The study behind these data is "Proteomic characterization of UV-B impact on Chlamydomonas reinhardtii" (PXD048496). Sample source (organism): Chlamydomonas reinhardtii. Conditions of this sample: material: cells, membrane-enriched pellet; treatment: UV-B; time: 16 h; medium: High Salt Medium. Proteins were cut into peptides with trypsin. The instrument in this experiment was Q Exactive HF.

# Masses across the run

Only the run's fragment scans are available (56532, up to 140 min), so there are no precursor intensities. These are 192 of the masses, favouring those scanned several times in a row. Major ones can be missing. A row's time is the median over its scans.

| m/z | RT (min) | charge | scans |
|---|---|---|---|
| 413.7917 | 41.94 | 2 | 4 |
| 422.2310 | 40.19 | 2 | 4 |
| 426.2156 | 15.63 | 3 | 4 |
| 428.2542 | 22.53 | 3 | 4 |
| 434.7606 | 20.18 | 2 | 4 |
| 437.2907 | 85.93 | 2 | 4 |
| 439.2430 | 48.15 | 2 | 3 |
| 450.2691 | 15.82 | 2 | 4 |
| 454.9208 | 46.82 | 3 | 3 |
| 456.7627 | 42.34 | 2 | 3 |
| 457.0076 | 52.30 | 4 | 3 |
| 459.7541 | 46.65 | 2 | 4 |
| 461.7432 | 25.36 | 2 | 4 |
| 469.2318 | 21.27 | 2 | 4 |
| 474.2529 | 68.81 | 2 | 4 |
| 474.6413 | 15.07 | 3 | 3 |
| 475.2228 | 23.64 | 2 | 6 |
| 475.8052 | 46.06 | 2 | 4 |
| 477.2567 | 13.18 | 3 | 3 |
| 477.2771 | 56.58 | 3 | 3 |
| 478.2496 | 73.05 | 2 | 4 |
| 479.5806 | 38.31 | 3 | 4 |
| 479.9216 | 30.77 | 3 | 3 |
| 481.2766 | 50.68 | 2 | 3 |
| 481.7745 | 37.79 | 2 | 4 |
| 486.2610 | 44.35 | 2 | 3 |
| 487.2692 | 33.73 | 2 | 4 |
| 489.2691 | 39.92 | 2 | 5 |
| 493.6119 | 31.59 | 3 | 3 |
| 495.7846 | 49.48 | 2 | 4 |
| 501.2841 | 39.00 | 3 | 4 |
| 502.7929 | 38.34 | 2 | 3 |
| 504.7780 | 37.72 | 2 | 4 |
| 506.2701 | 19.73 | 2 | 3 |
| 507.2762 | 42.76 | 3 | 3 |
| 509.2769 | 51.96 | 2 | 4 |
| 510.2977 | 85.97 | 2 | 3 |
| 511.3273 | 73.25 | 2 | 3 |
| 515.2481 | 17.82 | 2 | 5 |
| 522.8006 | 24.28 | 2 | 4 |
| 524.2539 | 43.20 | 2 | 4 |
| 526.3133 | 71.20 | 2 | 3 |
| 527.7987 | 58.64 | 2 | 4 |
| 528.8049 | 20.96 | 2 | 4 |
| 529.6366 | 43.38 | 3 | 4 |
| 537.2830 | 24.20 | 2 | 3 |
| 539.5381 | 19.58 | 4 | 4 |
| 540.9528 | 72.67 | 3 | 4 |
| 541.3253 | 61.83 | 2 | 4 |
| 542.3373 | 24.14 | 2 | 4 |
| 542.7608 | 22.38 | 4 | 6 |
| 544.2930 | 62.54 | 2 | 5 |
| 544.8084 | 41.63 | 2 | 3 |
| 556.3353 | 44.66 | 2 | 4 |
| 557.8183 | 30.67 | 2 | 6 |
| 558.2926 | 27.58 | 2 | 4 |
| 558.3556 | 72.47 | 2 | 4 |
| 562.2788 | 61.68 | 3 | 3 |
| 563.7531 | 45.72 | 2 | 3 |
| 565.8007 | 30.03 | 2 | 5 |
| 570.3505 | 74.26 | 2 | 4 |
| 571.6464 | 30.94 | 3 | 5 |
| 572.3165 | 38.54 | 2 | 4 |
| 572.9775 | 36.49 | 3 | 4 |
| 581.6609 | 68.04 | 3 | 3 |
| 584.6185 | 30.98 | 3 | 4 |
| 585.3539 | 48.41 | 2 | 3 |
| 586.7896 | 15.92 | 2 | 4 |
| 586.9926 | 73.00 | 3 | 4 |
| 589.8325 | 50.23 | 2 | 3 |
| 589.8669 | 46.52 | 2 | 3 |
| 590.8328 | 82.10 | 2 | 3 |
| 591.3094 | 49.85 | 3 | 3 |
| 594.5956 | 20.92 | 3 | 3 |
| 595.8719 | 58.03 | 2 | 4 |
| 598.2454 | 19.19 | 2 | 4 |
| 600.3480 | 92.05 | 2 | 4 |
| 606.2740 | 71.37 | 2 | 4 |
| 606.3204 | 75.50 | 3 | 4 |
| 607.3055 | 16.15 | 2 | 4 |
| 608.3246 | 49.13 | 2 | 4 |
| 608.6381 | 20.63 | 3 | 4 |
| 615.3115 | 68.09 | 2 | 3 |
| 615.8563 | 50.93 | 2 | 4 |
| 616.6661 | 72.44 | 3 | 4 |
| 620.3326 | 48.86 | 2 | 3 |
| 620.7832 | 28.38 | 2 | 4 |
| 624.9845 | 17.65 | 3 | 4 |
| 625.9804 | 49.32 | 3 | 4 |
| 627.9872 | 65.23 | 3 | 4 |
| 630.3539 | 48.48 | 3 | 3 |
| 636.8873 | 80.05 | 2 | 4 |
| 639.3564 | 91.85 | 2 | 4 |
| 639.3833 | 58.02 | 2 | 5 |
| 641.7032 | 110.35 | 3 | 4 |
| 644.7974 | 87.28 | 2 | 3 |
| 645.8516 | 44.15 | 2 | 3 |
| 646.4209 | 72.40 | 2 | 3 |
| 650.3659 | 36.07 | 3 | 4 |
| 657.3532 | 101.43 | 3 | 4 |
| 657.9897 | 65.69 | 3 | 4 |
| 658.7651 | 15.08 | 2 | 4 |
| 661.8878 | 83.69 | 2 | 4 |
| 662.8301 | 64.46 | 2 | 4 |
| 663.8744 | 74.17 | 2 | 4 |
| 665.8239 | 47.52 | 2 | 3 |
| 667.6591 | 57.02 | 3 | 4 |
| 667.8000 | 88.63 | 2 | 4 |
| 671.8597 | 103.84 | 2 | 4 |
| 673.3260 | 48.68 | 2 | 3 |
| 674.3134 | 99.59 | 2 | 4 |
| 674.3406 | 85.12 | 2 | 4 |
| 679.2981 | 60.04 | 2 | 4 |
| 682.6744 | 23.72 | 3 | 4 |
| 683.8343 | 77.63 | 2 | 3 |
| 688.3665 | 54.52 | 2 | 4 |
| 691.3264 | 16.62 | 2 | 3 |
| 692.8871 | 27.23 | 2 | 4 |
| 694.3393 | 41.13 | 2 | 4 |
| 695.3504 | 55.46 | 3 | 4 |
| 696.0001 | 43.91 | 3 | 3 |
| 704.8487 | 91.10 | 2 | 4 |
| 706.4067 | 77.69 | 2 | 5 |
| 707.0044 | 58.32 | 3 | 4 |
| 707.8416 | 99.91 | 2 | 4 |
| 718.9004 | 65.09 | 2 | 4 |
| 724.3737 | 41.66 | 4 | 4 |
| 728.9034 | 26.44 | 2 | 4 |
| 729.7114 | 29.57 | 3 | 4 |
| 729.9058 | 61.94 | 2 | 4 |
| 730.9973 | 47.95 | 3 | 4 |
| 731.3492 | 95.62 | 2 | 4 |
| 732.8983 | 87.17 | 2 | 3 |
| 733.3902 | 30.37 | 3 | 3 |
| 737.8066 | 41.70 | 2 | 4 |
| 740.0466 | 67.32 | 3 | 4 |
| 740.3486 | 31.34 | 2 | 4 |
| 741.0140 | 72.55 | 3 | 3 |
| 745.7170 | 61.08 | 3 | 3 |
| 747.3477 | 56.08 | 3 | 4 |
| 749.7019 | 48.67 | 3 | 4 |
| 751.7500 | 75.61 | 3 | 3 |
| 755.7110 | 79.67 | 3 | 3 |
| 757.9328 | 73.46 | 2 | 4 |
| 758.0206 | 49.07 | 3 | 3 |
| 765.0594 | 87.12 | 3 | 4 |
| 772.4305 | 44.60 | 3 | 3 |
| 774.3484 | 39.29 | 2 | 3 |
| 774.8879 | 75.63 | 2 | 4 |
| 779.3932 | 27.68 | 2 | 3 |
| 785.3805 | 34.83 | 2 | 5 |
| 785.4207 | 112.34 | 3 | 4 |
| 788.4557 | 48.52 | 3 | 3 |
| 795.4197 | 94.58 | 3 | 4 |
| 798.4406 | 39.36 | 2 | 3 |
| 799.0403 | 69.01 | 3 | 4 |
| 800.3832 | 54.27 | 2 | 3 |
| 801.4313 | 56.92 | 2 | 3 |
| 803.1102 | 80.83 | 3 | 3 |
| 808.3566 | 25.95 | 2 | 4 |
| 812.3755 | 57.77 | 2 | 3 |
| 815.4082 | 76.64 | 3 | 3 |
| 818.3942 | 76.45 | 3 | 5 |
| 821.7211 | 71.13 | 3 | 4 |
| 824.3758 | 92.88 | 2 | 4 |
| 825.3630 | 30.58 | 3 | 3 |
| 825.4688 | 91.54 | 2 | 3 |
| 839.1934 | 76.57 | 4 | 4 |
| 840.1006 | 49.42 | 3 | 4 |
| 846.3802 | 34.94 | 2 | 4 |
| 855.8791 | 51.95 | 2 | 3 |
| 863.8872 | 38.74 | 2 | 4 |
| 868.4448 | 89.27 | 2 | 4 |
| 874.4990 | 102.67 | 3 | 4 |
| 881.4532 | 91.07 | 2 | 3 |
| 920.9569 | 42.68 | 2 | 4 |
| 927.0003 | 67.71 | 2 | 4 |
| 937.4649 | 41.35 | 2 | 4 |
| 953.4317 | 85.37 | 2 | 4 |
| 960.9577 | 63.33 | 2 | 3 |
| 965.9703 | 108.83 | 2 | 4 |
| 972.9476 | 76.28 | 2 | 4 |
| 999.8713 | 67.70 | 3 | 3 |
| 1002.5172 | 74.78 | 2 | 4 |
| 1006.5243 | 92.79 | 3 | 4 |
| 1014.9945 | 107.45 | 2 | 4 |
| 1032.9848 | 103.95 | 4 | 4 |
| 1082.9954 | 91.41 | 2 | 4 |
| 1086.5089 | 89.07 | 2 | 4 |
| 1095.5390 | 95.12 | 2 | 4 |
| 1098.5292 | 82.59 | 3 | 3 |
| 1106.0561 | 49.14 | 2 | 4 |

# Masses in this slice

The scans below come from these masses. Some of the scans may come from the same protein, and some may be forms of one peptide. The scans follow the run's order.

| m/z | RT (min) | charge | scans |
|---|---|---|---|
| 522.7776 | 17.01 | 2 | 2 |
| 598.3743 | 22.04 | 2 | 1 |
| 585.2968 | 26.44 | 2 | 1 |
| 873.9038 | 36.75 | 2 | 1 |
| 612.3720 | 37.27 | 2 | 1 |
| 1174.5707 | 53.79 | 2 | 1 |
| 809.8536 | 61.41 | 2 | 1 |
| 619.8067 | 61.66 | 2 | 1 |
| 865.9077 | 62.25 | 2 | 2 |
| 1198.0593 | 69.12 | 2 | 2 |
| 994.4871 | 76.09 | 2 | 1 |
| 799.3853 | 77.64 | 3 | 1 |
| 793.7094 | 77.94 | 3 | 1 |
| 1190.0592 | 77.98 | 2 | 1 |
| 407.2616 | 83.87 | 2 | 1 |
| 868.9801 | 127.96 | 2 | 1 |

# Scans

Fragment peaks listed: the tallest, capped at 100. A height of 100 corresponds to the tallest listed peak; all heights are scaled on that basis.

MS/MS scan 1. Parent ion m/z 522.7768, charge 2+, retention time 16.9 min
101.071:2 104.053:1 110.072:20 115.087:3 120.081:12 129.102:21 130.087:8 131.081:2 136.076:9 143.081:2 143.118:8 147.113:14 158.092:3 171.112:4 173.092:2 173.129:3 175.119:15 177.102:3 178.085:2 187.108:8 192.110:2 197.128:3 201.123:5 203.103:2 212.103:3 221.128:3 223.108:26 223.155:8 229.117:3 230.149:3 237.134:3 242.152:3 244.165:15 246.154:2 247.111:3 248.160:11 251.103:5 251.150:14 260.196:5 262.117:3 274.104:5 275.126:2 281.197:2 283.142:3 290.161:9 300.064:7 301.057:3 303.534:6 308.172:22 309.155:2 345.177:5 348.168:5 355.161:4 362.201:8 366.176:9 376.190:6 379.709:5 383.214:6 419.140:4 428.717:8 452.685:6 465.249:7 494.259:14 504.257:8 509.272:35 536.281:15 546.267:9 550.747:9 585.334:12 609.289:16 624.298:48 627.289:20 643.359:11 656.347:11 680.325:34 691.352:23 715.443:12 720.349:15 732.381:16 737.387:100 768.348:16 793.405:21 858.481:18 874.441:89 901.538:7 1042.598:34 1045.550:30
What it could be: {"AVHLDFNTK": 0.99}
Explained peaks:
imm. H: 110.07
imm. F: 120.08
y1-H2O: 129.10
y1-NH3: 130.09
a2: 143.12
y1: 147.11
b2: 171.11
int(LD-CO): 201.12
int(HL-CO): 223.16
int(LD): 229.12
y2-H2O: 230.15
int(VH): 237.13
y2: 248.16
int(HL): 251.15
int(FN): 262.12
b3-H2O: 290.16
b3: 308.17
y3-NH3: 345.18
y3: 362.20
int(HLD): 366.18
y7-H2O++: 428.72
int(VHLD): 465.25
y4: 509.27
b5: 536.28
y5: 624.30
y6-NH3: 720.35
y6: 737.39
y7: 874.44

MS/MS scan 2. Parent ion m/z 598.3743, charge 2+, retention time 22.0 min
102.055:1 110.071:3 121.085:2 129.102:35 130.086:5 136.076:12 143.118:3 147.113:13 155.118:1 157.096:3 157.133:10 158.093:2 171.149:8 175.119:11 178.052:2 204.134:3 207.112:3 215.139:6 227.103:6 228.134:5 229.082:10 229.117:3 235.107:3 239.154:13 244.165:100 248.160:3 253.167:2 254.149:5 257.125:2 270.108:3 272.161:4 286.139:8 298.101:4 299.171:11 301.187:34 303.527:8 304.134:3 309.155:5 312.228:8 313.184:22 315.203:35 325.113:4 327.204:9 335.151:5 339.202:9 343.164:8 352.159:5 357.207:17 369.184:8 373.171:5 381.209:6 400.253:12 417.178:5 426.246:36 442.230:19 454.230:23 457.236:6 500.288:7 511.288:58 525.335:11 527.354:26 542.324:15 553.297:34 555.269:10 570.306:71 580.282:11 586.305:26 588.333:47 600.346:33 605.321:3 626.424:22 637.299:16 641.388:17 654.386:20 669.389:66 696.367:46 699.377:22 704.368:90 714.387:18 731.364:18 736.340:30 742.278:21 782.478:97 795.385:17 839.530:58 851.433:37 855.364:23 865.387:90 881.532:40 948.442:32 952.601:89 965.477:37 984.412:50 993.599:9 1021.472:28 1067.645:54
What it could be: {"KDINVVLVAPK": 0.99}
Explained peaks:
y1-H2O: 129.10
y1-NH3: 130.09
y1: 147.11
b2-NH3: 227.10
y2: 244.17
int(VVL): 312.23
int(NVV): 313.18
y3: 315.20
int(INV): 327.20
b3-H2O: 339.20
int(DIN): 343.16
int(DINV): 442.23
b4-NH3: 454.23
y5: 527.35
b5-NH3: 553.30
y6: 626.42
b6: 669.39
b7: 782.48
y8: 839.53
b8: 881.53
y10: 1067.65

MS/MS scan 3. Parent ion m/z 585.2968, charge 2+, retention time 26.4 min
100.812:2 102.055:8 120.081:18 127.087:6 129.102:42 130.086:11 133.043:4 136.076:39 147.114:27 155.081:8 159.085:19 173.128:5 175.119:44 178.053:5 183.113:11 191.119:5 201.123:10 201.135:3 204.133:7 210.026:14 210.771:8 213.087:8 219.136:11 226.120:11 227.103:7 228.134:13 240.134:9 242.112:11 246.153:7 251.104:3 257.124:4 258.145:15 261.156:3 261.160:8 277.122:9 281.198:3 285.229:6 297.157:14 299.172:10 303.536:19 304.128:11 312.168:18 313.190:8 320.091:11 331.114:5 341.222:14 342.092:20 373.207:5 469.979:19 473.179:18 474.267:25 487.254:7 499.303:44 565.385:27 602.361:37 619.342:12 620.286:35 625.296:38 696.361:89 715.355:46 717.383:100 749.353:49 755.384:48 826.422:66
What it could be: unassigned

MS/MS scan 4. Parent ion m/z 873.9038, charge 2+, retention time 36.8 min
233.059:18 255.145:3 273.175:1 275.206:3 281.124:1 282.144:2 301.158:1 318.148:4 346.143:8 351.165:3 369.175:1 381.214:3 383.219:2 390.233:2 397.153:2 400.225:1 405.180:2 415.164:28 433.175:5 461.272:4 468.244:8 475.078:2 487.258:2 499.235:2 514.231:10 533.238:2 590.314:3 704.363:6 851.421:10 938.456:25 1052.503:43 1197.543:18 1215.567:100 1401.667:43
What it could be: {"[+27.9949]-GM[+15.9949]LSVYNSFNEADKK": 0.90}
Explained peaks:
b2: 233.06
y2: 275.21
b3-CH4SO: 282.14
a3: 318.15
b3: 346.14
b4-CH4SO: 369.18
y3: 390.23
a4: 405.18
b4-H2O: 415.16
b4: 433.18
y4: 461.27
b5-CH4SO: 468.24
b5-H2O: 514.23
y5: 590.31
y6: 704.36
y7: 851.42
y8: 938.46
y9: 1052.50
y10-H2O: 1197.54
y10: 1215.57
y12: 1401.67

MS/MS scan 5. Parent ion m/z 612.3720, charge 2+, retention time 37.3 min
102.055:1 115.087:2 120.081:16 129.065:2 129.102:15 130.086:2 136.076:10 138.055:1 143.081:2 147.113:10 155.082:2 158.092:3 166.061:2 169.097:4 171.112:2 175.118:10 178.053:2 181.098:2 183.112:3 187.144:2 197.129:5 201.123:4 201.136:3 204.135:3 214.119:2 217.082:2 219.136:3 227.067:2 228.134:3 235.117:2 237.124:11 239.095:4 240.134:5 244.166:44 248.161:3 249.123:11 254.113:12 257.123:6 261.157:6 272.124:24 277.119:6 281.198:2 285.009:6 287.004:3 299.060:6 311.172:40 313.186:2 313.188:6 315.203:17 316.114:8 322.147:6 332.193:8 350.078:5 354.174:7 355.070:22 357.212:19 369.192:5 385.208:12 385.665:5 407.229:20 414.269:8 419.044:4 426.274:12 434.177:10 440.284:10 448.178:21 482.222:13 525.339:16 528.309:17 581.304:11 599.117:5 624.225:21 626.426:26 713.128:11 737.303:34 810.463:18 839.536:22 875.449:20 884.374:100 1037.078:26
What it could be: {"K[+27.9949]DINVVLVAPK": 0.50, "[+27.9949]-KDINVVLVAPK": 0.40, "anything else": 0.10}
Positional isomers that this scan does not fully resolve.
Explained peaks (top candidate):
a1: 129.10
y1-NH3: 130.09
y1: 147.11
y2: 244.17
b2-H2O: 254.11
b2: 272.12
int(NVV): 313.19
y3: 315.20
a3: 357.21
b3: 385.21
y4: 414.27
int(INVV): 426.27
b4-NH3: 482.22
y6: 626.43
y8: 839.54

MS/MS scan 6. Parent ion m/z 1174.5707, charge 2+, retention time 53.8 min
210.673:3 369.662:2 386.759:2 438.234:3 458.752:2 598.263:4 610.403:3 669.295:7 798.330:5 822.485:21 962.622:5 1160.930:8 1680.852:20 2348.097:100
What it could be: {"VAIGLRPDSPSWAEAEAC[+57.0215]GFSK": 0.90}
Explained peaks:
y4: 438.23
y5: 598.26
b6: 610.40
y6: 669.30
y7: 798.33
b8: 822.49

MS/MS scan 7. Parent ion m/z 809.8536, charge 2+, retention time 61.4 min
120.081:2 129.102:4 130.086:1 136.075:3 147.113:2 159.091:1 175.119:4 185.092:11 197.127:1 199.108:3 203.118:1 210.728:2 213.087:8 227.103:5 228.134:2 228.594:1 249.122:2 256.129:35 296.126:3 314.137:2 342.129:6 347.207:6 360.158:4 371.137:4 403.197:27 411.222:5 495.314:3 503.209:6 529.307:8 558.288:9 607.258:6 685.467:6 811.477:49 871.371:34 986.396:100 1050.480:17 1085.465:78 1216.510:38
What it could be: {"[+27.9949]-GVAFMVDNC[+57.0215]SYTAR": 0.85, "anything else": 0.15}
Explained peaks:
imm. F: 120.08
imm. Y: 136.08
y1: 175.12
b2: 185.09
a3: 228.13
b3: 256.13
y3: 347.21
b4: 403.20
y7: 871.37
y8: 986.40
y9: 1085.47
y10: 1216.51

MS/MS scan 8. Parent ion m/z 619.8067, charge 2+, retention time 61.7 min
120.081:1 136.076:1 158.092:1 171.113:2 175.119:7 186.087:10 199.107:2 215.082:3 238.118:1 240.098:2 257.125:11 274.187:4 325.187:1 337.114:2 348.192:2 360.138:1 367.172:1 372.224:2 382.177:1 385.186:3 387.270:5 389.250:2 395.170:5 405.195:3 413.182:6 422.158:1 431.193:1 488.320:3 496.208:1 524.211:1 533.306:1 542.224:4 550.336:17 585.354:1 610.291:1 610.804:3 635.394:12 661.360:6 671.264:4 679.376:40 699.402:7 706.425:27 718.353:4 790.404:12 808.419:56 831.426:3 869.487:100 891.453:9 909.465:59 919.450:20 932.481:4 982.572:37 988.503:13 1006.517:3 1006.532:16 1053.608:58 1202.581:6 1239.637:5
What it could be: {"[+27.9949]-FGPTEEYIVR": 0.85, "anything else": 0.15}
Explained peaks:
imm. F: 120.08
imm. Y: 136.08
y1-NH3: 158.09
int(PT-CO): 171.11
y1: 175.12
int(PT): 199.11
b2-H2O: 215.08
y2: 274.19
int(TEE): 360.14
y3: 387.27
b4-H2O: 413.18
int(EEY): 422.16
b4: 431.19
y4-NH3: 533.31
b5-H2O: 542.22
y4: 550.34
precursor-H2O++: 610.80
y5-H2O: 661.36
b6-H2O: 671.26
y5: 679.38
y6-H2O: 790.40
y6: 808.42
y7-H2O: 891.45
y7: 909.47
y8-H2O: 988.50
y8: 1006.52

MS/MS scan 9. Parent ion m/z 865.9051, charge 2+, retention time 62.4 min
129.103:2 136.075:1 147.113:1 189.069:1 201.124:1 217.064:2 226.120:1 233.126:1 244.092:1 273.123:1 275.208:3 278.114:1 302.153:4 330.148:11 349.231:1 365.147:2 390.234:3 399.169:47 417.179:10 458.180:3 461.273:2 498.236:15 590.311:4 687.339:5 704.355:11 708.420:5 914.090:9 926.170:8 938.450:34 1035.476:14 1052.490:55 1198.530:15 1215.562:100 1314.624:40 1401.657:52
Compared with scan 4, the neutral mass is about 16.00 Da lighter. Recurring here: scan 4's y3, y4, y5, y6, y8, y9, y10 and y12. Moved by the same mass: that scan's b2 to 217.06, b3 to 330.15, b4 to 417.18.
What it could be: {"[+27.9949]-GMLSVYNSFNEADKK": 0.90}
Explained peaks:
y1-H2O: 129.10
imm. Y: 136.08
y1: 147.11
a2: 189.07
int(LS): 201.12
b2: 217.06
int(NE): 244.09
y2: 275.21
int(YN): 278.11
a3: 302.15
b3: 330.15
int(YNS): 365.15
y3: 390.23
b4-H2O: 399.17
b4: 417.18
y4: 461.27
b5-H2O: 498.24
y5: 590.31
y6-NH3: 687.34
y6: 704.36
y8: 938.45
y9-NH3: 1035.48
y9: 1052.49
y10-NH3: 1198.53
y10: 1215.56
y11: 1314.62
y12: 1401.66

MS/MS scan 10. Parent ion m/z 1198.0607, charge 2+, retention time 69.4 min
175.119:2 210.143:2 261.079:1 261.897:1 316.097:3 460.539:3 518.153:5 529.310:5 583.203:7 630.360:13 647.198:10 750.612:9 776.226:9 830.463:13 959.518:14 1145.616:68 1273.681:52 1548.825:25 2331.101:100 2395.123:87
What it could be: {"[-17.0265]-QGM[+15.9949]SDEEAFKQSVESITGPISR": 0.99}
Explained peaks:
y1: 175.12
b3: 316.10
b5: 518.15
y5: 529.31
b6-CH4SO: 583.20
y6: 630.36
b6: 647.20
b7: 776.23
y8: 830.46
y9: 959.52
y11: 1145.62
y12: 1273.68
y14: 1548.83
precursor: 2395.12

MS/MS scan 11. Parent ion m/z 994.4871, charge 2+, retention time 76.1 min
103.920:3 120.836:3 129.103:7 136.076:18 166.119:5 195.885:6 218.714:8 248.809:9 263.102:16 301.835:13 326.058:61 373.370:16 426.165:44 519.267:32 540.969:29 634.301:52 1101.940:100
What it could be: {"FDYIIEQQAFVDIDSGK": 0.90}
Explained peaks:
y1-H2O: 129.10
imm. Y: 136.08
b2: 263.10
b3: 426.17
y5: 519.27
y6: 634.30

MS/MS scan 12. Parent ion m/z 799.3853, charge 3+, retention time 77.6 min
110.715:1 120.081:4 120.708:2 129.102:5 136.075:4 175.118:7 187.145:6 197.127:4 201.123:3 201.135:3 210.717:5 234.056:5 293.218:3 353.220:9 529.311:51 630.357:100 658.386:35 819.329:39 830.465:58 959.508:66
Relative to scan 10, the neutral mass is about 1.03 Da heavier. Shared peaks include scan 10's y1, y5, y6, y8 and y9.
What it could be: {"QGMSDEEAFKQSVESITGPISR": 0.60, "anything else": 0.40}
Explained peaks:
imm. F: 120.08
y1: 175.12
int(SI): 201.12
y5: 529.31
y6: 630.36
y8: 830.47
y9: 959.51

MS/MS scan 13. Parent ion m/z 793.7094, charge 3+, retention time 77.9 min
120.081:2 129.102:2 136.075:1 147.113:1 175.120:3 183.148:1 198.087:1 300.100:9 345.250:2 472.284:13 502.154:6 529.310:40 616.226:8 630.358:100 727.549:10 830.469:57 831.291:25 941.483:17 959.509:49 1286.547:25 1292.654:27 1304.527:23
Relative to scan 10, the neutral mass is about 16.00 Da lighter. Shared peaks include that scan's y1, y5, y6, y8 and y9. Shifted by that mass: scan 10's b3 to 300.10, b5 to 502.15.
What it could be: {"[-17.0265]-QGMSDEEAFKQSVESITGPISR": 0.90}
Explained peaks:
imm. F: 120.08
y1: 175.12
b3: 300.10
y4: 472.28
b5: 502.15
y5: 529.31
y6: 630.36
y8: 830.47
b8: 831.29
y9: 959.51
b12-NH3: 1304.53

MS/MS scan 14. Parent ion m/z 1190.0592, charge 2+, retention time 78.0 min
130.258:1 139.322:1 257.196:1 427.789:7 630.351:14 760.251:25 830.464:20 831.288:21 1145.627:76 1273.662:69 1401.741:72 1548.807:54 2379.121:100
Same neutral mass as scan 13, at another charge and at about the same time. Shared peaks include that scan's b8, y6 and y8.
What it could be: {"[-17.0265]-QGMSDEEAFKQSVESITGPISR": 0.90}
Explained peaks:
y6: 630.35
b7: 760.25
y8: 830.46
b8: 831.29
y11: 1145.63
y12: 1273.66
precursor: 2379.12

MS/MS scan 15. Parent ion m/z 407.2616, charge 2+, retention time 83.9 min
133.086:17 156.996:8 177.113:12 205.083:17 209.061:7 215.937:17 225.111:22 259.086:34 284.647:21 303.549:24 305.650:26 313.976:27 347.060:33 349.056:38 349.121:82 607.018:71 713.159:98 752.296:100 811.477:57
What it could be: none found

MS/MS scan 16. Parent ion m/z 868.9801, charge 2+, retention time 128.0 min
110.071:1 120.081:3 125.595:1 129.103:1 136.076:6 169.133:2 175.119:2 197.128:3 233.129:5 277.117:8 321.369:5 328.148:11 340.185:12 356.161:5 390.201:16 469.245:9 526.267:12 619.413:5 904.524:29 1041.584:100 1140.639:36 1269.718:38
What it could be: {"C[+39.9949]VLLGAVHGIVEALFR": 0.40, "anything else": 0.60}
Explained peaks:
imm. H: 110.07
imm. F: 120.08
y1: 175.12
b3: 356.16
b4: 469.25
b5: 526.27
y8: 904.52
y9: 1041.58
y10: 1140.64

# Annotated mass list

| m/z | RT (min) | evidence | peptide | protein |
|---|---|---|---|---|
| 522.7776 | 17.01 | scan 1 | AVHLDFNTK | Acetohydroxy-acid reductoisomerase (A8IAT4) |
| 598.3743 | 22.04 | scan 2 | KDINVVLVAPK | Acetohydroxy-acid reductoisomerase (A8IAT4) |
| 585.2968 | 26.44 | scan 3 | not assigned | - |
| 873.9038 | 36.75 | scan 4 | [+27.9949]-GM[+15.9949]LSVYNSFNEADKK | Acetohydroxy-acid reductoisomerase (A8IAT4) |
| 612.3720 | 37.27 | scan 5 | K[+27.9949]DINVVLVAPK (site uncertain) | Acetohydroxy-acid reductoisomerase (A8IAT4) |
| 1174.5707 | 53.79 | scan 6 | VAIGLRPDSPSWAEAEAC[+57.0215]GFSK | Acetohydroxy-acid reductoisomerase (A8IAT4) |
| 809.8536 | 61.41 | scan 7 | [+27.9949]-GVAFMVDNC[+57.0215]SYTAR | Acetohydroxy-acid reductoisomerase (A8IAT4) |
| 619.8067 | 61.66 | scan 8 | [+27.9949]-FGPTEEYIVR | Acetohydroxy-acid reductoisomerase (A8IAT4) |
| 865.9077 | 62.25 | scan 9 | [+27.9949]-GMLSVYNSFNEADKK | Acetohydroxy-acid reductoisomerase (A8IAT4) |
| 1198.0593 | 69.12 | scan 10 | [-17.0265]-QGM[+15.9949]SDEEAFKQSVESITGPISR | Acetohydroxy-acid reductoisomerase (A8IAT4) |
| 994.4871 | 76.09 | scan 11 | FDYIIEQQAFVDIDSGK | Acetohydroxy-acid reductoisomerase (A8IAT4) |
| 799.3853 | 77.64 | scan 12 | QGMSDEEAFKQSVESITGPISR (uncertain) | Acetohydroxy-acid reductoisomerase (A8IAT4), if the peptide is right |
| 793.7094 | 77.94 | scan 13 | [-17.0265]-QGMSDEEAFKQSVESITGPISR | Acetohydroxy-acid reductoisomerase (A8IAT4) |
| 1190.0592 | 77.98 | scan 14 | [-17.0265]-QGMSDEEAFKQSVESITGPISR | Acetohydroxy-acid reductoisomerase (A8IAT4) |
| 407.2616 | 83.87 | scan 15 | not assigned | - |
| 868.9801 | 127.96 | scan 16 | C[+39.9949]VLLGAVHGIVEALFR (only a guess) | Acetohydroxy-acid reductoisomerase (A8IAT4), if the peptide is right |

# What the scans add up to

- Scans 1, 2, 4, 5, 6, 7, 8, 9, 10, 11, 13 and 14: 8 peptides of Acetohydroxy-acid reductoisomerase (CHLRE_10g434750v5, A8IAT4). These scans cover residues 39-47, 56-65, 113-134, 198-208, 297-318, 324-338, 458-471 and 481-497 of its 555 residues. Scans 12 and 16 may belong here too.